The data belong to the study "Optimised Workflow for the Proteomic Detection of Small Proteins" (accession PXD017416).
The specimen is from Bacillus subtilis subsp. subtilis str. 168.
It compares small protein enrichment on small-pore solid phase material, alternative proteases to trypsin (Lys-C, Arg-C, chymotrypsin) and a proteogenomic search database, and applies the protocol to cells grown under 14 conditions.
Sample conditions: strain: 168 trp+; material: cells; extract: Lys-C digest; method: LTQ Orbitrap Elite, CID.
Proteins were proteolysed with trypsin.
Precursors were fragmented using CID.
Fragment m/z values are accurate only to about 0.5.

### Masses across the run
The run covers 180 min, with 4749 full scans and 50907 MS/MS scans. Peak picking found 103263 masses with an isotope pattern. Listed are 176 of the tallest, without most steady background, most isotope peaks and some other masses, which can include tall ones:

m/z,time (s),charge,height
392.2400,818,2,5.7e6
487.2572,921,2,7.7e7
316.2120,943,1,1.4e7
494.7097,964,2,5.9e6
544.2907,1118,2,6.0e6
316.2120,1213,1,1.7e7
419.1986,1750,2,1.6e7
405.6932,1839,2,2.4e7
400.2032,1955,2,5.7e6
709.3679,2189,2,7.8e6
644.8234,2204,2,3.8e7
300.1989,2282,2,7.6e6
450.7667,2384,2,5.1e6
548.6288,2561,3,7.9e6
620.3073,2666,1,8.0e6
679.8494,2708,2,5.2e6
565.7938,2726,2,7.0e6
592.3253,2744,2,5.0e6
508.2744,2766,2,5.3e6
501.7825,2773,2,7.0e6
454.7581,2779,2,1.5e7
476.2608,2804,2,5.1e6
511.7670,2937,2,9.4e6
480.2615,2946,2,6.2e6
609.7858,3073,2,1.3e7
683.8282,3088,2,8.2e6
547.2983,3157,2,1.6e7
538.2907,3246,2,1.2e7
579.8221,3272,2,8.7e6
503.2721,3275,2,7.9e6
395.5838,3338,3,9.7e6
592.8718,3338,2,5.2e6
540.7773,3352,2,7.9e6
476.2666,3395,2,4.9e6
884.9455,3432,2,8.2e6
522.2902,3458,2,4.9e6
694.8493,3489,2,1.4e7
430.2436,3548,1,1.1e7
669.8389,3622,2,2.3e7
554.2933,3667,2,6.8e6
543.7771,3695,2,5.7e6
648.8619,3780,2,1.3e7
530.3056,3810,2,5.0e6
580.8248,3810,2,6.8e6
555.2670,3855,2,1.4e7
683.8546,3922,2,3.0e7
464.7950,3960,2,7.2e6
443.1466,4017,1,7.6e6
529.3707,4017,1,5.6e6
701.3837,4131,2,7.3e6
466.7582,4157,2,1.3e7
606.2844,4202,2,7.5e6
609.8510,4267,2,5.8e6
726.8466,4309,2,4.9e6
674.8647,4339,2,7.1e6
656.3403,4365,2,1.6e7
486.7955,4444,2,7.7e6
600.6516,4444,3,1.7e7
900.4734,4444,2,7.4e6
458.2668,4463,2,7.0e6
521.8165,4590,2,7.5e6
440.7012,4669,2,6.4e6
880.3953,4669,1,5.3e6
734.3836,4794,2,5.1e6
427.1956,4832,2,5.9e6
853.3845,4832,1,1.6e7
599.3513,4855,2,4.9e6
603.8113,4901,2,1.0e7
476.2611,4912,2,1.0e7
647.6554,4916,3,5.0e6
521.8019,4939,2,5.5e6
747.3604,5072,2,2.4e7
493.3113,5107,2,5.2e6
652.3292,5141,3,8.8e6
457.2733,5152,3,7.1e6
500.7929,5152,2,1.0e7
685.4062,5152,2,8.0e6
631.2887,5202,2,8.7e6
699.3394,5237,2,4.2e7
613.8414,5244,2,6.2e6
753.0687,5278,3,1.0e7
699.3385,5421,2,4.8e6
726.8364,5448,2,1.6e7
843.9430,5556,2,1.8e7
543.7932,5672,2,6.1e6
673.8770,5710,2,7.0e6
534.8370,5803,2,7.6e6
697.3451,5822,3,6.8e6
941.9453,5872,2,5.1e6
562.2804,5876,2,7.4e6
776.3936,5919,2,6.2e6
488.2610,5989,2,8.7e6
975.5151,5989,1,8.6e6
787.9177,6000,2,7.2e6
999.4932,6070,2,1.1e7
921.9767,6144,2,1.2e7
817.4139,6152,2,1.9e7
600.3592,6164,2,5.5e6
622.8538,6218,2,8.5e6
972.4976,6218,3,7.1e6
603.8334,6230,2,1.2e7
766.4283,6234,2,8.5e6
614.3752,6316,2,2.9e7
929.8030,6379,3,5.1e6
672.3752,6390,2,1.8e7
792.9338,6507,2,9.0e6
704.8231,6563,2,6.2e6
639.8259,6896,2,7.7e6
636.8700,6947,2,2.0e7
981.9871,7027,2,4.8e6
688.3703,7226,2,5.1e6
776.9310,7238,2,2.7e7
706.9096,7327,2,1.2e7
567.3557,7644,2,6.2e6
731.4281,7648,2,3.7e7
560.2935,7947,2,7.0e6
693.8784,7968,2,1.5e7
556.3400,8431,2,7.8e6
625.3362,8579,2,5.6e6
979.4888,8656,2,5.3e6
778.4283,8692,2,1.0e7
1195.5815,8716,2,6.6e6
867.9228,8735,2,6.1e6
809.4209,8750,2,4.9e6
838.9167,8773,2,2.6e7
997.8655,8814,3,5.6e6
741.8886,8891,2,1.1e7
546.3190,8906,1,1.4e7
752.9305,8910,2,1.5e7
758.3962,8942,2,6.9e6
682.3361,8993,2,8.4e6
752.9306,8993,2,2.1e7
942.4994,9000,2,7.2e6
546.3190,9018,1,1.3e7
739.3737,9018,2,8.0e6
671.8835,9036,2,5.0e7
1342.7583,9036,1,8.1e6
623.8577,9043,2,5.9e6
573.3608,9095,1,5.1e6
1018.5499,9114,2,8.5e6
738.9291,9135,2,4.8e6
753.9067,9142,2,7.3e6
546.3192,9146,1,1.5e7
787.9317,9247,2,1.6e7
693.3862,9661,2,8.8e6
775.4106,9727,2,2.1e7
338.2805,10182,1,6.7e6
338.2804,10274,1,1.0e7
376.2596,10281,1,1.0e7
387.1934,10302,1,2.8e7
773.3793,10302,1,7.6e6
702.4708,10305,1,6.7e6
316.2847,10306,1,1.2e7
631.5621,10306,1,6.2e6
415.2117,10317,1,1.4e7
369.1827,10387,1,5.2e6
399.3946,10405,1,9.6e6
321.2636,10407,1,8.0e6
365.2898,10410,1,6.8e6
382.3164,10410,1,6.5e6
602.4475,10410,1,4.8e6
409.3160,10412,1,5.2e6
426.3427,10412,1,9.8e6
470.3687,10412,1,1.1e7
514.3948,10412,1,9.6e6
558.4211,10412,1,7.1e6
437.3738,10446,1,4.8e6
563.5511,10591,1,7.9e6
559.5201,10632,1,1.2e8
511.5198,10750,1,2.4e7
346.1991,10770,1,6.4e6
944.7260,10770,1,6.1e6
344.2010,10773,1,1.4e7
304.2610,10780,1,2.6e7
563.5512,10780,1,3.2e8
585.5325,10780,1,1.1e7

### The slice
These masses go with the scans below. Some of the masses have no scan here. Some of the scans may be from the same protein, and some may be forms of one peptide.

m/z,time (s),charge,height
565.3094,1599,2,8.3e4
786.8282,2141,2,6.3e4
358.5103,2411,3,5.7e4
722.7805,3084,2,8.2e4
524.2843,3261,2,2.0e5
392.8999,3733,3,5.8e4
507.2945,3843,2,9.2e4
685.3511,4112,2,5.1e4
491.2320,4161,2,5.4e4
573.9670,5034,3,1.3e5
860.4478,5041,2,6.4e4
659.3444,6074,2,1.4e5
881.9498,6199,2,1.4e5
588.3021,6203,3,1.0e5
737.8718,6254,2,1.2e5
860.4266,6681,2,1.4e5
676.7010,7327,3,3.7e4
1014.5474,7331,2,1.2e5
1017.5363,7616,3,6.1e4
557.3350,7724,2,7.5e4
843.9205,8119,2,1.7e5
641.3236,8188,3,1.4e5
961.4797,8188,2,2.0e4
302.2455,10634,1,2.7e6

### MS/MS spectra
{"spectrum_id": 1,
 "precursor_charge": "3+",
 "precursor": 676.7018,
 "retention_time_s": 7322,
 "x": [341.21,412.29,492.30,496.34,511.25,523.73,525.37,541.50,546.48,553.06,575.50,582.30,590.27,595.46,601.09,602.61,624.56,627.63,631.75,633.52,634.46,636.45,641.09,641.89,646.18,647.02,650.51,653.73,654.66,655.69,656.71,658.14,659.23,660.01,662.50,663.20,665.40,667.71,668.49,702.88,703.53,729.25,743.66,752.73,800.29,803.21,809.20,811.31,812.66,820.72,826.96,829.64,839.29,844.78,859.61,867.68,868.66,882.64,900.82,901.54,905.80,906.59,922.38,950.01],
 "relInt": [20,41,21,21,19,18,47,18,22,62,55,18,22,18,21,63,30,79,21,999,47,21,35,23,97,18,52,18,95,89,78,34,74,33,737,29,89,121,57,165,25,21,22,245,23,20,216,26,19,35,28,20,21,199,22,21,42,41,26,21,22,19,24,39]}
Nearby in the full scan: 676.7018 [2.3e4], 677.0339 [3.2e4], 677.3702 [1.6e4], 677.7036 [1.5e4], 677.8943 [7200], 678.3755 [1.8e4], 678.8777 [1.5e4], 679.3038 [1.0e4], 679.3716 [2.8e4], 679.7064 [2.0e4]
Peak labels: 646.18 = y11++; 702.88 = y12++; 752.73 = y13++; 809.20 = y14++; 844.78 = y15++; 633.52 = y17+++; 412.29 = b4; 525.37 = b5
Peptide candidates:
- [Carbamyl]-SPIALVNSVNPYRIEGQK 85%
- something else 15%

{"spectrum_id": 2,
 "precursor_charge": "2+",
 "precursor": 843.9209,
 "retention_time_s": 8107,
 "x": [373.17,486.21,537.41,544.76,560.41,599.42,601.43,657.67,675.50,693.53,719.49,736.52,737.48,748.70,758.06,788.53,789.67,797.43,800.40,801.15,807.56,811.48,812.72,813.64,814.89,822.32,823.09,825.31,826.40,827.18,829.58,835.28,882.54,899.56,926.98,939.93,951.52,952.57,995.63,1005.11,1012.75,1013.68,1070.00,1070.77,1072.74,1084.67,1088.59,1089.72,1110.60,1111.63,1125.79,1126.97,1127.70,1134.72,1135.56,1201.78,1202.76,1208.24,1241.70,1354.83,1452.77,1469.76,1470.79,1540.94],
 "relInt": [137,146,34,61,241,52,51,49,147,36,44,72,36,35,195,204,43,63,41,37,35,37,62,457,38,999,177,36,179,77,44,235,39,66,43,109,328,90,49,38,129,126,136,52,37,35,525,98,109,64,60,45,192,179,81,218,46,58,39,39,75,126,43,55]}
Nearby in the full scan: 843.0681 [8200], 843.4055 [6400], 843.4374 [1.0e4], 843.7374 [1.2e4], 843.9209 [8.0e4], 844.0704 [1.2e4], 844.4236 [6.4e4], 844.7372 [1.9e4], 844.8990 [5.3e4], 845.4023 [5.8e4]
Peak labels: 560.41 = y5; 675.50 = y6; 788.53 = y7; 951.52 = y8; 1088.59 = y9; 1201.78 = y10; 601.43 = y10++; 758.06 = y13++; 373.17 = b3; 486.21 = b4; 599.42 = b5; 736.52 = b6; 899.56 = b7; 1012.75 = b8; 1127.70 = b9; 1241.70 = b10; 1354.83 = b11; 1469.76 = b12; 1540.94 = b13; 1452.77 = b12-NH3; 835.28 = parent-H2O++; 737.48 = b6 13C; 789.67 = y7 13C; 952.57 = y8 13C; 1089.72 = y9 13C; 1202.76 = y10 13C; 1470.79 = b12 13C
Peptide candidates:
- [Carbamyl]-EAEILHYIDNLDAK 90%

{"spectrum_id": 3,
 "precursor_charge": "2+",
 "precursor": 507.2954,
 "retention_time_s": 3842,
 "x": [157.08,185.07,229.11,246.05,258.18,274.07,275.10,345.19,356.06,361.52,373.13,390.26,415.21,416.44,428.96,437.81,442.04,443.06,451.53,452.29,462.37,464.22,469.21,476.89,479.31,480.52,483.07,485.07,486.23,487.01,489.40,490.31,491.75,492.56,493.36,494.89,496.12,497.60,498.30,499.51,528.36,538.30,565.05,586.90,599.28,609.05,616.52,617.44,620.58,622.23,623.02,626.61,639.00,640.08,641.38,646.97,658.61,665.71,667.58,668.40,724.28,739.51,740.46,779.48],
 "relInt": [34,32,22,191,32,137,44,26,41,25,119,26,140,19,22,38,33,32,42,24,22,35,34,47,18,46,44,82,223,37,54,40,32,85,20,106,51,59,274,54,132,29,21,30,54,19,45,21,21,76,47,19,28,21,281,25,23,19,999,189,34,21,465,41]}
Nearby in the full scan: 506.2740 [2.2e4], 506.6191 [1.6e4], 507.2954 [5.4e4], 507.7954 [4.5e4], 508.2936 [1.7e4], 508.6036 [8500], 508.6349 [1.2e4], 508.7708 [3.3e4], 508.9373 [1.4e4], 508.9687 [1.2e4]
Peak labels: 415.21 = y4; 528.36 = y5; 641.38 = y6; 740.46 = y7; 274.07 = b2; 373.13 = b3; 486.23 = b4; 599.28 = b5; 246.05 = a2; 345.19 = a3; 498.30 = parent-H2O++
Peptide candidates:
- C[Carbamidomethyl]IVIIPNGK 95%

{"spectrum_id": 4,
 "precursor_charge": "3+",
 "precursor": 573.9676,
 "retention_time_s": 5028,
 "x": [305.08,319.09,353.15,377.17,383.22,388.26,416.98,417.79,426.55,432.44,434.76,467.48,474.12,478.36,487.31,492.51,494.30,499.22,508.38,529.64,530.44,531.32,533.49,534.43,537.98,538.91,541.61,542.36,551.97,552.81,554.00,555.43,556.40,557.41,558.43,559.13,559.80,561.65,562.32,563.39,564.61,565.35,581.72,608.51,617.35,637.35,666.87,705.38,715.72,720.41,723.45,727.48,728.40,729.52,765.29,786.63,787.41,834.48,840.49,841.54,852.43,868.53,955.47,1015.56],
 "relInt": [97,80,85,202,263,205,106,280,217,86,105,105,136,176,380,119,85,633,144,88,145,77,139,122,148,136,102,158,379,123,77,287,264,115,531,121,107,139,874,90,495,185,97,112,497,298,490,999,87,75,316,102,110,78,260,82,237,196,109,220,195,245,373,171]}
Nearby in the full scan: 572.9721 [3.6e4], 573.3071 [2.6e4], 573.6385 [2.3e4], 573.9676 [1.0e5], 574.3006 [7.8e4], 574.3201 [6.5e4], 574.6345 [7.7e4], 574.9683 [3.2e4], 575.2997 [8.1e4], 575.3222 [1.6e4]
Peak labels: 388.26 = y3; 487.31 = y4; 558.43 = y5; 705.38 = y6; 868.53 = y7; 434.76 = y7++; 955.47 = y8; 478.36 = y8++; 542.36 = y9++; 377.17 = b3; 637.35 = b5; 765.29 = b6; 383.22 = b6++; 852.43 = b7; 508.38 = b8++; 581.72 = b9++; 617.35 = b10++; 666.87 = b11++; 723.45 = b12++; 787.41 = b13++; 417.79 = b7-H2O++; 499.22 = b8-H2O++
Peptide candidates:
- RGYPYQSYFAVLQK 99%

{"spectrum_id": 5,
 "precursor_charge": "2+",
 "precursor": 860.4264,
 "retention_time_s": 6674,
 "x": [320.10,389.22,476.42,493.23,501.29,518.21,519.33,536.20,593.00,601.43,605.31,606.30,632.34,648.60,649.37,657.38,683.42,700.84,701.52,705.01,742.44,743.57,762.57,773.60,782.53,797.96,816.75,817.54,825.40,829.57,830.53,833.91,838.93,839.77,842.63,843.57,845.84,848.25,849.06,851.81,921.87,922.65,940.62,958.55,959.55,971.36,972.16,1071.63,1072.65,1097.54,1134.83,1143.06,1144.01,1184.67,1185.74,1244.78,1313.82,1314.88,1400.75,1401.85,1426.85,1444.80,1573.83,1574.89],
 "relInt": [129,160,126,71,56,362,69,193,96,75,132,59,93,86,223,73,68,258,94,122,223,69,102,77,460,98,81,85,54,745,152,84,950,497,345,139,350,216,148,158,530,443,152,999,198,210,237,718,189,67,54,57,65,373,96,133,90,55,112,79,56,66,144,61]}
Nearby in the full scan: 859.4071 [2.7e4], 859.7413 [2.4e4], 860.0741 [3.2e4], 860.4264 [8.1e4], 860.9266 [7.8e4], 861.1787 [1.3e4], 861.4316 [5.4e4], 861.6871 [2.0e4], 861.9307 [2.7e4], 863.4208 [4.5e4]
Peak labels: 476.42 = y4; 605.31 = y5; 742.44 = y6; 829.57 = y7; 958.55 = y8; 1071.63 = y9; 1184.67 = y10; 593.00 = y10++; 1313.82 = y11; 1400.75 = y12; 700.84 = y12++; 782.53 = y13++; 320.10 = b2; 536.20 = b4; 649.37 = b5; 762.57 = b6; 1244.78 = b10; 1444.80 = b12; 1573.83 = b13; 648.60 = y11-H2O++; 773.60 = y13-H2O++; 518.21 = b4-H2O; 632.34 = b5-NH3; 1097.54 = b9-H2O; 1426.85 = b12-H2O; 389.22 = b3-H2O or y3; 851.81 = parent-H2O++; 519.33 = b4-H2O 13C; 606.30 = y5 13C; 743.57 = y6 13C; 830.53 = y7 13C; 959.55 = y8 13C; 1072.65 = y9 13C; 1185.74 = y10 13C; 1314.88 = y11 13C; 1401.85 = y12 13C; 1574.89 = b13 13C
Peptide candidates:
- [Carbamyl]-LYSELIESHESLEK 85%
- something else 15%

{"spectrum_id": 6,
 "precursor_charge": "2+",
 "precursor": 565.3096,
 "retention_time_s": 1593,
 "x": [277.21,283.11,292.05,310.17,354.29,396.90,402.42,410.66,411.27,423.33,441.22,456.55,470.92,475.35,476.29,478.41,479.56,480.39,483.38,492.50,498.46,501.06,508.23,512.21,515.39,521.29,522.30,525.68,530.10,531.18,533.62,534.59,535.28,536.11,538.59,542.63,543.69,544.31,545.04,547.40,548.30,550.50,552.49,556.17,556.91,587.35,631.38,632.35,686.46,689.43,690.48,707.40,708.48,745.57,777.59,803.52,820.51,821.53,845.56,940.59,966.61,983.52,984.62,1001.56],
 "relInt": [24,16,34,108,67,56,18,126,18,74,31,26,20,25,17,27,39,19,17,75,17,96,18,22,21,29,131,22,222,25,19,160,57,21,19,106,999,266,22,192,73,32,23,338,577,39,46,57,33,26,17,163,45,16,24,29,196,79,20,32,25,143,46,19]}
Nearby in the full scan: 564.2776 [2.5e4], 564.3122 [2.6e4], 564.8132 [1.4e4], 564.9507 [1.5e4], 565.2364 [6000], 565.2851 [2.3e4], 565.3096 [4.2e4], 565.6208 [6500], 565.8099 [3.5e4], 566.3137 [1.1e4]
Peak labels: 310.17 = y2; 552.49 = y4; 845.56 = y6; 515.39 = y8++; 441.22 = b4; 707.40 = b6; 820.51 = b7; 983.52 = b8; 535.28 = y4-NH3; 940.59 = y7-H2O; 803.52 = b7-NH3; 966.61 = b8-NH3; 556.17 = parent-H2O++; 536.11 = y4-NH3 13C; 708.48 = b6 13C; 821.53 = b7 13C; 984.62 = b8 13C
Peptide candidates:
- [Carbamyl]-GAIRHEIYK 80%
- something else 20%

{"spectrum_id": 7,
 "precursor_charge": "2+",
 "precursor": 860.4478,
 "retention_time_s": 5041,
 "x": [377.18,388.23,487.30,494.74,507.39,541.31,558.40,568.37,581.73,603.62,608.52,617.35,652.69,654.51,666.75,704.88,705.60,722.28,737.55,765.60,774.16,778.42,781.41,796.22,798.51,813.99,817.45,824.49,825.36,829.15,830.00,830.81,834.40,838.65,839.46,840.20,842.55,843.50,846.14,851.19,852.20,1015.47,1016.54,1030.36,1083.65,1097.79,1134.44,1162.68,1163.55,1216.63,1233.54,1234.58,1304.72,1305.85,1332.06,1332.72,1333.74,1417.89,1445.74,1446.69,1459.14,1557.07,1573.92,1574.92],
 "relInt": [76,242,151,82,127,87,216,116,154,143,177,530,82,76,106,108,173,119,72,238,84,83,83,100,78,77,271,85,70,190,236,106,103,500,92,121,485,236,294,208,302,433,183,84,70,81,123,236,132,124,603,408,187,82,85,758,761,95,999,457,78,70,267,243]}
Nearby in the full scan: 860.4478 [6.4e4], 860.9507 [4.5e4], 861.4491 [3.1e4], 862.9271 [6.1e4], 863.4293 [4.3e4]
Same neutral mass as scan 4, at another charge and at about the same time. Shared peaks include scan 4's b3, b6, b10++, y3, y4, y5 and y6.
Peak labels: 388.23 = y3; 487.30 = y4; 558.40 = y5; 705.60 = y6; 1083.65 = y9; 377.18 = b3; 765.60 = b6; 1015.47 = b8; 1162.68 = b9; 1233.54 = b10; 617.35 = b10++; 1332.72 = b11; 1445.74 = b12; 1573.92 = b13; 541.31 = y5-NH3; 834.40 = b7-H2O; 1216.63 = b10-NH3; 737.55 = a6; 1016.54 = b8 13C; 1163.55 = b9 13C; 1234.58 = b10 13C; 1333.74 = b11 13C; 1446.69 = b12 13C; 1574.92 = b13 13C
Peptide candidates:
- RGYPYQSYFAVLQK 99%

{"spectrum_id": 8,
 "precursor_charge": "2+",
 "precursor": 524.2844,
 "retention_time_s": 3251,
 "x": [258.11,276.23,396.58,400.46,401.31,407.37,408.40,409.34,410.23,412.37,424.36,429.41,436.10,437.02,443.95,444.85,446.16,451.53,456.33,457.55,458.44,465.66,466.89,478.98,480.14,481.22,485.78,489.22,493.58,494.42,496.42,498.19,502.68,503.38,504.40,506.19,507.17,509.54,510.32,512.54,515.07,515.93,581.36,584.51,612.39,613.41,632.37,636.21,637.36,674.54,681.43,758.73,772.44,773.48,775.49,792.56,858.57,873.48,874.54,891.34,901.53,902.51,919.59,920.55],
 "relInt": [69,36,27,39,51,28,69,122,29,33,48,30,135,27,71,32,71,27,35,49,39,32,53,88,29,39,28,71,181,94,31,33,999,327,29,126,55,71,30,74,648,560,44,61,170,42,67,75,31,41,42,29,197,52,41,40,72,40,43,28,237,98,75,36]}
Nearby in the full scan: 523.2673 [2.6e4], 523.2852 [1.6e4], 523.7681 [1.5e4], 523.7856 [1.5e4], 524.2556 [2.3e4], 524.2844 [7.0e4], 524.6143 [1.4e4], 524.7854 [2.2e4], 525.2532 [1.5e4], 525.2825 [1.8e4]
Peak labels: 276.23 = y2; 436.10 = y3; 636.21 = y5; 792.56 = y6; 412.37 = b3; 612.39 = b5; 772.44 = b6; 901.53 = b7; 258.11 = y2-H2O; 481.22 = b4-H2O; 515.07 = parent-H2O++; 437.02 = y3 13C; 613.41 = b5 13C; 637.36 = y5 13C; 773.48 = b6 13C; 902.51 = b7 13C
Peptide candidates:
- [Carbamyl]-IVRSIC[Carbamidomethyl]EK 85%
- something else 15%

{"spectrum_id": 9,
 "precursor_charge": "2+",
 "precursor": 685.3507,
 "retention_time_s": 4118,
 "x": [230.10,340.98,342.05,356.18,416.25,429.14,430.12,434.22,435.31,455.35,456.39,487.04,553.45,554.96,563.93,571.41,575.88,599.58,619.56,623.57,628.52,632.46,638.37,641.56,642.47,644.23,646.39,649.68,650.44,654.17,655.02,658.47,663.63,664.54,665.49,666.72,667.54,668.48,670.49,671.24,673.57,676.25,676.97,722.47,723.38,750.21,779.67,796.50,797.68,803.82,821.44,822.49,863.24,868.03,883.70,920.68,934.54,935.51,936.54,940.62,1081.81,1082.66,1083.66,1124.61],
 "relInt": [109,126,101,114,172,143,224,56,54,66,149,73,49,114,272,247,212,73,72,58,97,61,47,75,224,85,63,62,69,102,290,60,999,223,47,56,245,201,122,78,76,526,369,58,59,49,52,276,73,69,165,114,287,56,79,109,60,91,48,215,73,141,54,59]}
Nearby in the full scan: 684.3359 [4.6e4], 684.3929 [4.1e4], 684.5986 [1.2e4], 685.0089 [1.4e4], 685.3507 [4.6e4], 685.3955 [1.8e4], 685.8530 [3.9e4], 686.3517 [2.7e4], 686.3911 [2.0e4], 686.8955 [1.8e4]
Peak labels: 571.41 = y5; 796.50 = y7; 883.70 = y8; 940.62 = y9; 563.93 = y10++; 628.52 = y11++; 430.12 = b3; 487.04 = b4; 671.24 = b6; 1124.61 = b10; 456.39 = y4-H2O; 553.45 = y5-H2O; 676.25 = parent-H2O++; 797.68 = y7 13C
Peptide candidates:
- [Carbamyl]-AEWGSPKPPMVK 85%
- something else 15%

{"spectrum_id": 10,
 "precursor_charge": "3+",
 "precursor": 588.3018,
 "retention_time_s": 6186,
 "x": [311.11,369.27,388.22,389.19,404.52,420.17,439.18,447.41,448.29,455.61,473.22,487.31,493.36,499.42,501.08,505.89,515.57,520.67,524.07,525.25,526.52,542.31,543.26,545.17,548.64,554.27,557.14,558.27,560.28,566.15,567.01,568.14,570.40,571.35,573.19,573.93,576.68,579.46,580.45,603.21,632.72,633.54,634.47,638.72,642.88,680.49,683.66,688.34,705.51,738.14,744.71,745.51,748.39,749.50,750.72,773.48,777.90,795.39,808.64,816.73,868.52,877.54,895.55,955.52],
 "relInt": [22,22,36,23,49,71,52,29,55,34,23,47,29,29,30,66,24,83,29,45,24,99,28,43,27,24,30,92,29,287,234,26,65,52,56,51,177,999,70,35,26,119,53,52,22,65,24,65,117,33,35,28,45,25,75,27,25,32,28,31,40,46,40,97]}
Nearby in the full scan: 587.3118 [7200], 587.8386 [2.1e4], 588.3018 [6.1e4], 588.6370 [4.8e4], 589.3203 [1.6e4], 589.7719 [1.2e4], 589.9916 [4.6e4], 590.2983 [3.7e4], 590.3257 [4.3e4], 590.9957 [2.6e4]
Against scan 7, the neutral mass is about 43.00 Da heavier. The peaks in common include that scan's y3, y4, y5 and y6. Shifted by that mass: scan 7's b3 to 420.17.
Peak labels: 388.22 = y3; 487.31 = y4; 558.27 = y5; 705.51 = y6; 868.52 = y7; 955.52 = y8; 542.31 = y9++; 420.17 = b3; 895.55 = b7; 520.67 = b8-H2O++
Peptide candidates:
- [Carbamyl]-RGYPYQSYFAVLQK 85%
- something else 15%

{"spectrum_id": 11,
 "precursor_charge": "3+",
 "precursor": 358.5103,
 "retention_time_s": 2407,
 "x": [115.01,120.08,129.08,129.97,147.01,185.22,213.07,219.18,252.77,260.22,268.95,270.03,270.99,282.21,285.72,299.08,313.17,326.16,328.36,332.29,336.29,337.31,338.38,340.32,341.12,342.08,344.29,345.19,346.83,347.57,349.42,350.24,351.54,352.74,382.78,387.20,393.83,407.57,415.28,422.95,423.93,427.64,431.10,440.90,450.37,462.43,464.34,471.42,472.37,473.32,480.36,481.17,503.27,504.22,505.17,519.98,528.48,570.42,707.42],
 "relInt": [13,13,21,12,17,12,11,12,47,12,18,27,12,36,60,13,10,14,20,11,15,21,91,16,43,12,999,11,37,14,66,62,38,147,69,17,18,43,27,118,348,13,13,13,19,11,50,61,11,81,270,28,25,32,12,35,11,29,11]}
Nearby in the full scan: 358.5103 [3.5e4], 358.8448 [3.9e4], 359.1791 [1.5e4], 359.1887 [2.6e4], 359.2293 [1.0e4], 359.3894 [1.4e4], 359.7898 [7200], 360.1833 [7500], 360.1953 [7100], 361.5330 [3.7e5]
Peak labels: 570.42 = y4; 285.72 = y4++; 422.95 = y6++; 480.36 = y7++; 504.22 = b4; 252.77 = b4++; 464.34 = b7++; 129.08 = y1-H2O; 352.74 = parent-H2O+++; 505.17 = b4 13C
Peptide candidates:
- [Carbamyl]-ADHHFYLK 85%
- something else 15%

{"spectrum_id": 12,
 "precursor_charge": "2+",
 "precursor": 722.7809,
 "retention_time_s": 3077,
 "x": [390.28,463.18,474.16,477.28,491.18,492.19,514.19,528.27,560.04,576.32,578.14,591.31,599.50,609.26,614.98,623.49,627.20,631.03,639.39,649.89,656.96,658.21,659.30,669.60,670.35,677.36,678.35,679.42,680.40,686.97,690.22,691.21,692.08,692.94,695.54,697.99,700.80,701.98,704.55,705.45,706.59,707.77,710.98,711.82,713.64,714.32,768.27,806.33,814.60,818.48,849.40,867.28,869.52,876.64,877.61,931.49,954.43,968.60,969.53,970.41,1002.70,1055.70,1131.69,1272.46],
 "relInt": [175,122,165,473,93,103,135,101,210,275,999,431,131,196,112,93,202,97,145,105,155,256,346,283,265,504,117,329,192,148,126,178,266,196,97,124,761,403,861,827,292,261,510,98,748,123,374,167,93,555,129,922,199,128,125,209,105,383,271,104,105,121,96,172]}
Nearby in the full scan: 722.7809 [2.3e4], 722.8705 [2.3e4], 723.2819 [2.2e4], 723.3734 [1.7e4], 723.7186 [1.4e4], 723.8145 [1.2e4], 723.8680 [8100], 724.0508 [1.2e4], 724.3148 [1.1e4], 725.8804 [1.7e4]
Peak labels: 491.18 = y5; 578.14 = y6; 677.36 = y7; 806.33 = y8; 639.39 = b6; 768.27 = b7; 867.28 = b8; 954.43 = b9; 1272.46 = b12; 849.40 = b8-H2O; 713.64 = parent-H2O++; 678.35 = y7 13C
Peptide candidates:
- SSDGEYEVSC[Carbamidomethyl]GTGP 90%

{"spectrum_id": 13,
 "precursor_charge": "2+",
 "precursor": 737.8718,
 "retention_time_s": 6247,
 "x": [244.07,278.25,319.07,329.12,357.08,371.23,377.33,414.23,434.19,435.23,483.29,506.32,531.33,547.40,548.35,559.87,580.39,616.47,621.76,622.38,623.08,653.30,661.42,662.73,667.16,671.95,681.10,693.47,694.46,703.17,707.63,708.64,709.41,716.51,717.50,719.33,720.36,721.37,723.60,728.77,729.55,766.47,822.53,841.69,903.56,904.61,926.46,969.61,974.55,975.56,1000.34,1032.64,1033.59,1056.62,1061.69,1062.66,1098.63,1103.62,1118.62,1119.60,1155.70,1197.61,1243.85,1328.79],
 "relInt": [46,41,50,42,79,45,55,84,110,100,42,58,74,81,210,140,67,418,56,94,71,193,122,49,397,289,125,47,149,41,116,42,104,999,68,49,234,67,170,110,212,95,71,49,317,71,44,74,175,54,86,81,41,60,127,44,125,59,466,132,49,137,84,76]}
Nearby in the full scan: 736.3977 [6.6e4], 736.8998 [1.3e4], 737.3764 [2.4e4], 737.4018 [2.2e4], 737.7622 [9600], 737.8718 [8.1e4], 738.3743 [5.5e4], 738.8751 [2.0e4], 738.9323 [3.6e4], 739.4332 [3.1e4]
Peak labels: 278.25 = y2; 377.33 = y3; 506.32 = y4; 653.30 = y5; 766.47 = y6; 903.56 = y7; 974.55 = y8; 1061.69 = y9; 531.33 = y9++; 1118.62 = y10; 559.87 = y10++; 616.47 = y11++; 681.10 = y12++; 244.07 = b2; 414.23 = b4; 709.41 = b7; 822.53 = b8; 969.61 = b9; 1098.63 = b10; 1197.61 = b11; 1328.79 = b12; 671.95 = y12-H2O++; 483.29 = b5-H2O; 329.12 = a3; 728.77 = parent-H2O++; 904.61 = y7 13C; 975.56 = y8 13C; 1062.66 = y9 13C; 1119.60 = y10 13C
Peptide candidates:
- [Carbamyl]-AEIGSAHLFEVMK 85%
- something else 15%

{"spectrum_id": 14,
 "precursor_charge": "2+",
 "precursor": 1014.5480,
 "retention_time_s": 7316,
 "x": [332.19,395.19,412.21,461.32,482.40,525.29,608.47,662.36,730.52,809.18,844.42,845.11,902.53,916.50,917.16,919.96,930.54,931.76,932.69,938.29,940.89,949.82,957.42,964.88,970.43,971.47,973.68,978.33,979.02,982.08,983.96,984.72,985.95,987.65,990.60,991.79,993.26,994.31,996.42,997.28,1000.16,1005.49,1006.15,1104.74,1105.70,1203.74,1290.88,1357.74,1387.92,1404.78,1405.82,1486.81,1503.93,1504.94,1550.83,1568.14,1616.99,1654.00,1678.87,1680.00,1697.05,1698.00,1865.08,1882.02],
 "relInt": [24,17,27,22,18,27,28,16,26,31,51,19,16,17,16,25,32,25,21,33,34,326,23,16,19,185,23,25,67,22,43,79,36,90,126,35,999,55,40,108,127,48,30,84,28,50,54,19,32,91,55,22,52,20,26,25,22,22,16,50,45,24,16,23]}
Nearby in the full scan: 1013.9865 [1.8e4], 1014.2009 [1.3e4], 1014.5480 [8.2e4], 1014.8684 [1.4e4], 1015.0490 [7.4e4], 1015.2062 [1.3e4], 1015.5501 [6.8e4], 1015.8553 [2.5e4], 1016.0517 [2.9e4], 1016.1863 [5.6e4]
The same neutral mass as scan 1, in a different charge state and at about the same time. Shared peaks include that scan's b4, b5 and y14++.
Peak labels: 332.19 = y3; 461.32 = y4; 730.52 = y6; 990.60 = y8; 1104.74 = y9; 1203.74 = y10; 1290.88 = y11; 1404.78 = y12; 1503.93 = y13; 1616.99 = y14; 809.18 = y14++; 949.82 = y17++; 412.21 = b4; 525.29 = b5; 1697.05 = b15; 1882.02 = b17; 973.68 = y8-NH3; 1387.92 = y12-NH3; 1486.81 = y13-NH3; 1680.00 = b15-NH3; 1865.08 = b17-NH3; 991.79 = y8 13C; 1105.70 = y9 13C; 1405.82 = y12 13C; 1504.94 = y13 13C; 1698.00 = b15 13C
Peptide candidates:
- [Carbamyl]-SPIALVNSVNPYRIEGQK 85%
- something else 15%

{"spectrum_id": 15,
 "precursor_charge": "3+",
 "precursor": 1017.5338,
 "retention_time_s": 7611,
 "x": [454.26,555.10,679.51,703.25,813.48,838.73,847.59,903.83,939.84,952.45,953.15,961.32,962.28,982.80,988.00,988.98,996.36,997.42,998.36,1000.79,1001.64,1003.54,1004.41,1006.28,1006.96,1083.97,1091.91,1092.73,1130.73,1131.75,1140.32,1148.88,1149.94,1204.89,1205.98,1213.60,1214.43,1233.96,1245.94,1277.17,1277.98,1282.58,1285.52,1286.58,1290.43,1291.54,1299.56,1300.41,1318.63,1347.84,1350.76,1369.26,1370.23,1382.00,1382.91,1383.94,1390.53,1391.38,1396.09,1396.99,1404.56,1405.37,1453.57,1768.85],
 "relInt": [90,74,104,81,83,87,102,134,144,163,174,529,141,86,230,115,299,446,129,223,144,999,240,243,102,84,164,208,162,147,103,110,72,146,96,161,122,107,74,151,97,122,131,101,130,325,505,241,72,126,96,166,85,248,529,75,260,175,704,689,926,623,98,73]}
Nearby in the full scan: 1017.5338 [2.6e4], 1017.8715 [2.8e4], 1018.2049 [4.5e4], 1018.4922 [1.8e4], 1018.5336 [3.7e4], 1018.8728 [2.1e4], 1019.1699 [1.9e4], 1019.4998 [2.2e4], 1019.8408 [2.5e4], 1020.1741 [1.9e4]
Peak labels: 454.26 = y4; 1130.73 = y10; 1245.94 = y11; 555.10 = b9++; 903.83 = b15++; 961.32 = b16++; 1091.91 = b18++; 1148.88 = b19++; 1213.60 = b20++; 1299.56 = b22++; 1347.84 = b23++; 1404.56 = b24++; 1290.43 = b22-H2O++; 679.51 = b17+++ or b5-NH3
Peptide candidates:
- [Carbamyl]-LRNIRPVSEQENVNIDDFLETAPIPK 25%
- something else 75%

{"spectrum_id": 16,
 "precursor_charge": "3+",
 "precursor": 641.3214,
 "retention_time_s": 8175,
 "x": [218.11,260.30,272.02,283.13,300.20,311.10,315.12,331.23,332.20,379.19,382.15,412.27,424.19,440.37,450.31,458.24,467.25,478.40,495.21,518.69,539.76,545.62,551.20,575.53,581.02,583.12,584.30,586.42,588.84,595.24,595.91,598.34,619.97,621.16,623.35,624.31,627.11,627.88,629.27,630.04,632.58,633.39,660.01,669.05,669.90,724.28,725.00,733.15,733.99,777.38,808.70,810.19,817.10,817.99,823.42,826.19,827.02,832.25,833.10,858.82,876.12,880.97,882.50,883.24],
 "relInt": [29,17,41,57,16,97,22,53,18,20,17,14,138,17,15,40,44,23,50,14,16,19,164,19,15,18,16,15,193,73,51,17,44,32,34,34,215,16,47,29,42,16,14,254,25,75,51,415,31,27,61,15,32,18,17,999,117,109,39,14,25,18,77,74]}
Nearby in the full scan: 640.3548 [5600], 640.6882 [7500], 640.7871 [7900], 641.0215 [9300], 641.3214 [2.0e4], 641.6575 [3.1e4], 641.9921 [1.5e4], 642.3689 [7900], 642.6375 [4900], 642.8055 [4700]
Peak labels: 777.38 = y6; 595.24 = y10++; 669.05 = y11++; 826.19 = y13++; 551.20 = y13+++; 882.50 = y14++; 588.84 = y14+++; 272.02 = b2; 458.24 = b3; 832.25 = b13++; 495.21 = y4-NH3; 733.15 = y12++ or b5
Peptide candidates:
- [Carbamyl]-DIWQFGELLQHHDLK 85%
- something else 15%

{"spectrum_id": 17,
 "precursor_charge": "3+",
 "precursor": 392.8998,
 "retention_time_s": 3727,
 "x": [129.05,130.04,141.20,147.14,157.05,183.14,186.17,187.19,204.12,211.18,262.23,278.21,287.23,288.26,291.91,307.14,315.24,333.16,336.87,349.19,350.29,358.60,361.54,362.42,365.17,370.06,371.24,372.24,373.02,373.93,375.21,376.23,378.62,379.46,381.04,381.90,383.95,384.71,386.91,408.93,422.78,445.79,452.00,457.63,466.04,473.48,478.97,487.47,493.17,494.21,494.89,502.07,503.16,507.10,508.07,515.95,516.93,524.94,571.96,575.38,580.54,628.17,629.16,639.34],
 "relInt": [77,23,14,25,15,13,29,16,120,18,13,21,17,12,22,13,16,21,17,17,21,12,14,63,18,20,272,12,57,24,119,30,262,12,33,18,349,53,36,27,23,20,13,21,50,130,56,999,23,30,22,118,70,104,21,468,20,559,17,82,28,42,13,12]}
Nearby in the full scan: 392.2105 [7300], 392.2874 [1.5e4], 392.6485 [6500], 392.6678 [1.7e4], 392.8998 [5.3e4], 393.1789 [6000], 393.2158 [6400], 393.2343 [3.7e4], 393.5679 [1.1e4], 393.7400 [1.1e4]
Peak labels: 147.14 = y1; 204.12 = y2; 333.16 = y3; 291.91 = b4++; 422.78 = b6++; 487.47 = b7++; 515.95 = b8++; 186.17 = y2-H2O; 502.07 = y8-H2O++
Peptide candidates:
- [Carbamyl]-LIRRYVEGK 90%

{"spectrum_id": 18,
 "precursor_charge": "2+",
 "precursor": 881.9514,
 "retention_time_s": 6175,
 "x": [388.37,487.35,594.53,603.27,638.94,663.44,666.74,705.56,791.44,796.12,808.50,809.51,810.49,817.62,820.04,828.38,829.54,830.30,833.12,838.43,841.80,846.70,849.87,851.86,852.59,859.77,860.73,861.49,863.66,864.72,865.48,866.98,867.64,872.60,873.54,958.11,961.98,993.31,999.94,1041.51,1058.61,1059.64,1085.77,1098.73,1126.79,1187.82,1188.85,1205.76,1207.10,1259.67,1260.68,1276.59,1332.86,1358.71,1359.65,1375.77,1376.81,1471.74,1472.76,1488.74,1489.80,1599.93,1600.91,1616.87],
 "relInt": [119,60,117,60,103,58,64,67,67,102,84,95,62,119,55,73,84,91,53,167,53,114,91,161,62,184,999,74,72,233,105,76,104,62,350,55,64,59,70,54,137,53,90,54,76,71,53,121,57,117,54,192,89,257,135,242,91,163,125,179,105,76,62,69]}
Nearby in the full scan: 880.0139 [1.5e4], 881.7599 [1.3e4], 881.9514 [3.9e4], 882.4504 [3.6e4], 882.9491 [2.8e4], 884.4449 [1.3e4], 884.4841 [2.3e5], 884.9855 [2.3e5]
Peak labels: no ion series assigned
Peptide candidates: unknown

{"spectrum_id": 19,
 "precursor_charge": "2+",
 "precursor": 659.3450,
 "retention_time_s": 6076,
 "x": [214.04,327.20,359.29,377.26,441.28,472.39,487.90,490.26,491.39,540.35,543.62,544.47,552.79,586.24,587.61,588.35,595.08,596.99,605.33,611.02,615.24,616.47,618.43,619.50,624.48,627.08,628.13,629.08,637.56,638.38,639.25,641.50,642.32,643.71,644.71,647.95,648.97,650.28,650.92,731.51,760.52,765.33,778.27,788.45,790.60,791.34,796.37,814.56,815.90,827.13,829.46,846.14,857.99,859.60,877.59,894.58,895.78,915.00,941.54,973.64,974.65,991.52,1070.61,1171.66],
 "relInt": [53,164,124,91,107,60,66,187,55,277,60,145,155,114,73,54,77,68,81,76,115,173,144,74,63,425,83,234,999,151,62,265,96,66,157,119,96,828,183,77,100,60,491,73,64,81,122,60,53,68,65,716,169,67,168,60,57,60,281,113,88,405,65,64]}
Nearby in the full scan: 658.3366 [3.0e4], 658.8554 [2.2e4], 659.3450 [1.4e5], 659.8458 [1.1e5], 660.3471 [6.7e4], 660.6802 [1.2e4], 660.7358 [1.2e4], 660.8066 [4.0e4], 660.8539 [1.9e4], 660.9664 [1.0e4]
Peak labels: 377.26 = y3; 490.26 = y4; 618.43 = y5; 778.27 = y6; 877.59 = y7; 991.52 = y8; 552.79 = y9++; 214.04 = b2; 327.20 = b3; 441.28 = b4; 540.35 = b5; 941.54 = b8; 1070.61 = b9; 1171.66 = b10; 359.29 = y3-H2O; 472.39 = y4-H2O; 859.60 = y7-H2O; 650.28 = parent-H2O++; 491.39 = y4 13C; 619.50 = y5 13C
Peptide candidates:
- [Carbamyl]-GLINVC[Carbamidomethyl]QIETK 90%

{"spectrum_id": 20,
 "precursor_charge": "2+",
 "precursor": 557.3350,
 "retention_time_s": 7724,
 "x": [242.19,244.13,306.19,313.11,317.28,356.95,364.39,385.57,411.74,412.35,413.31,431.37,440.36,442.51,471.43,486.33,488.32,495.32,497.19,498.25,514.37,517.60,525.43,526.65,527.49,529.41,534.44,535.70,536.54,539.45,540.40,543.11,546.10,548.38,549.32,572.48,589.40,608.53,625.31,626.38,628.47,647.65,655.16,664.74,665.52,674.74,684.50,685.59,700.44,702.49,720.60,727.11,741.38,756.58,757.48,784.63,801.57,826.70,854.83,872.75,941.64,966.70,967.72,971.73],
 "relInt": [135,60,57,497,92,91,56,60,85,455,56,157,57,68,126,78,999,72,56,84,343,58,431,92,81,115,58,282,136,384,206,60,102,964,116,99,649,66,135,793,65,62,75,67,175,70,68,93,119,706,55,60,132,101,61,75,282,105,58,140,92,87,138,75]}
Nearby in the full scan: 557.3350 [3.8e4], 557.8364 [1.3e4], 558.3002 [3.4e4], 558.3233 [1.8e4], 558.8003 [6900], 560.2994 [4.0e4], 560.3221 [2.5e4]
Peak labels: 317.28 = y3; 431.37 = y4; 488.32 = y5; 589.40 = y6; 702.49 = y7; 801.57 = y8; 971.73 = y10; 486.33 = y10++; 242.19 = b2; 313.11 = b3; 412.35 = b4; 525.43 = b5; 626.38 = b6; 967.72 = b10; 684.50 = y7-H2O; 784.63 = y8-NH3; 608.53 = b6-H2O; 665.52 = b7-H2O; 548.38 = parent-H2O++
Peptide candidates:
- [Carbamyl]-VVAVLTGNGLK 90%

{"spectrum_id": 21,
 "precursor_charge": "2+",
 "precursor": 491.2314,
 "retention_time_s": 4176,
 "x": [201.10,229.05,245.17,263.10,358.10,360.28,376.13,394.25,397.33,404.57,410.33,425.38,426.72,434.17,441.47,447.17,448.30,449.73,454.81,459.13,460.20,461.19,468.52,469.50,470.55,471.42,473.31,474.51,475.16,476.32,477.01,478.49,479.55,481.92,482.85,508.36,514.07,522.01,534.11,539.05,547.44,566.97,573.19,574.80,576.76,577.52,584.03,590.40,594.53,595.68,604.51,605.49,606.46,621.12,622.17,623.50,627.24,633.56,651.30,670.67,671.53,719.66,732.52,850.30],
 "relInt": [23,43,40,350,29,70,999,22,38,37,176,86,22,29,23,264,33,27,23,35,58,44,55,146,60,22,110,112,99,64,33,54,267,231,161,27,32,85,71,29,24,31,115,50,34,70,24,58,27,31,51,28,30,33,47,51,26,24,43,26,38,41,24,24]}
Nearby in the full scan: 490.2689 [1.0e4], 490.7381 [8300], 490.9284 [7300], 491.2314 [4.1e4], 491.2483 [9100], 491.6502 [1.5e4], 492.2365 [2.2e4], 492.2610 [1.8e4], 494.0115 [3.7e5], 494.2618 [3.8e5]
Peak labels: no ion series assigned
Peptide candidates: no peptide assigned

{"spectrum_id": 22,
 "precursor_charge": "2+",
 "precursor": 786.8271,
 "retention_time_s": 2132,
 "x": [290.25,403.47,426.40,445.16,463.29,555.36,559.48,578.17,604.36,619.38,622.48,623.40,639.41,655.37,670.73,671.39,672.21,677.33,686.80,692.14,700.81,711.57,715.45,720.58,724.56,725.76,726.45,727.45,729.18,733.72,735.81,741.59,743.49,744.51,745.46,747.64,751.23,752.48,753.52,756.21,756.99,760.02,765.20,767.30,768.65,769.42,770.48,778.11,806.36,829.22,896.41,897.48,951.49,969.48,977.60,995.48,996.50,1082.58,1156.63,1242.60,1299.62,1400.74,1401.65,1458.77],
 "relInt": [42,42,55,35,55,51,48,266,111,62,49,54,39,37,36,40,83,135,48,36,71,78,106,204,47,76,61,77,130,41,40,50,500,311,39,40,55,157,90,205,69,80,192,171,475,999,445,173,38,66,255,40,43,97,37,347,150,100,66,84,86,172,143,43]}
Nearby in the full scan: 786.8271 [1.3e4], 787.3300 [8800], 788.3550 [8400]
Against scan 12, the neutral mass is about 128.09 Da heavier. Recurring here: that scan's y6, y7 and y8. Moved by the same mass: scan 12's b6 to 767.30 (b7 here), b7 to 896.41 (b8 here), b8 to 995.48 (b9 here), b9 to 1082.58 (b10 here), b12 to 1400.74 (b13 here).
Peak labels: 578.17 = y6; 677.33 = y7; 806.36 = y8; 969.48 = y9; 604.36 = b6; 767.30 = b7; 896.41 = b8; 995.48 = b9; 1082.58 = b10; 1242.60 = b11; 1299.62 = b12; 1400.74 = b13; 951.49 = y9-H2O; 977.60 = b9-H2O; 778.11 = parent-H2O++; 897.48 = b8 13C; 996.50 = b9 13C; 1401.65 = b13 13C
Peptide candidates:
- KSSDGEYEVSC[Carbamidomethyl]GTGP 99%

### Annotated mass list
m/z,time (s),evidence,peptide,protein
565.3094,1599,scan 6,[Carbamyl]-GAIRHEIYK (uncertain),"yjcN, if the peptide is right"
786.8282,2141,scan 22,KSSDGEYEVSC[Carbamidomethyl]GTGP,yjcN
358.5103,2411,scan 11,[Carbamyl]-ADHHFYLK,ymaD
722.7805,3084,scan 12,SSDGEYEVSC[Carbamidomethyl]GTGP,yjcN
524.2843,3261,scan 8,[Carbamyl]-IVRSIC[Carbamidomethyl]EK,thrC
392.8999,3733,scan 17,[Carbamyl]-LIRRYVEGK,ygxA
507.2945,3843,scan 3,C[Carbamidomethyl]IVIIPNGK,thrC
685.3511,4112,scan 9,[Carbamyl]-AEWGSPKPPMVK,yhaM
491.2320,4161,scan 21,unassigned,-
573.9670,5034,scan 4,RGYPYQSYFAVLQK,yjcN
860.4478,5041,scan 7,RGYPYQSYFAVLQK,yjcN
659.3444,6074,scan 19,[Carbamyl]-GLINVC[Carbamidomethyl]QIETK,ygxA
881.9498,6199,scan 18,unassigned,-
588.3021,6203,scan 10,[Carbamyl]-RGYPYQSYFAVLQK,yjcN
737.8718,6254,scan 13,[Carbamyl]-AEIGSAHLFEVMK,ygxA
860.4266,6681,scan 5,[Carbamyl]-LYSELIESHESLEK,ygxA
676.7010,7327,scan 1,[Carbamyl]-SPIALVNSVNPYRIEGQK,thrC
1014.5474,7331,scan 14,[Carbamyl]-SPIALVNSVNPYRIEGQK,thrC
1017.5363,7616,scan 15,[Carbamyl]-LRNIRPVSEQENVNIDDFLETAPIPK (only a guess),"yhaM, if the peptide is right"
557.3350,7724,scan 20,[Carbamyl]-VVAVLTGNGLK,thrC
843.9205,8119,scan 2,[Carbamyl]-EAEILHYIDNLDAK,yhaM
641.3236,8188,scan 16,[Carbamyl]-DIWQFGELLQHHDLK,ygxA
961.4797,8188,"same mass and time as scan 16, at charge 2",[Carbamyl]-DIWQFGELLQHHDLK,ygxA
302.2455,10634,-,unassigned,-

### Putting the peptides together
- Scans 1, 3, 8, 14 and 20: 4 peptides of Threonine synthase (thrC, P04990). These scans cover residues 101-109, 138-163 and 309-319 of its 352 residues.
- Scans 2 and 9: 2 peptides of 3'-5' exoribonuclease YhaM (yhaM, O07521). These scans cover residues 254-279 of its 314 residues. Scan 15 may belong here too.
- Scans 4, 7, 10, 12 and 22: 3 peptides of Uncharacterized protein YjcN (yjcN, O31636). These scans cover residues 46-59 and 92-106 of its 106 residues. Scan 6 may belong here too.
- Scans 5, 13, 16, 17 and 19: 5 peptides of Uncharacterized protein YgxA (ygxA, Q04385). These scans cover residues 129-137, 189-202, 219-231, 234-248 and 265-275 of its 294 residues.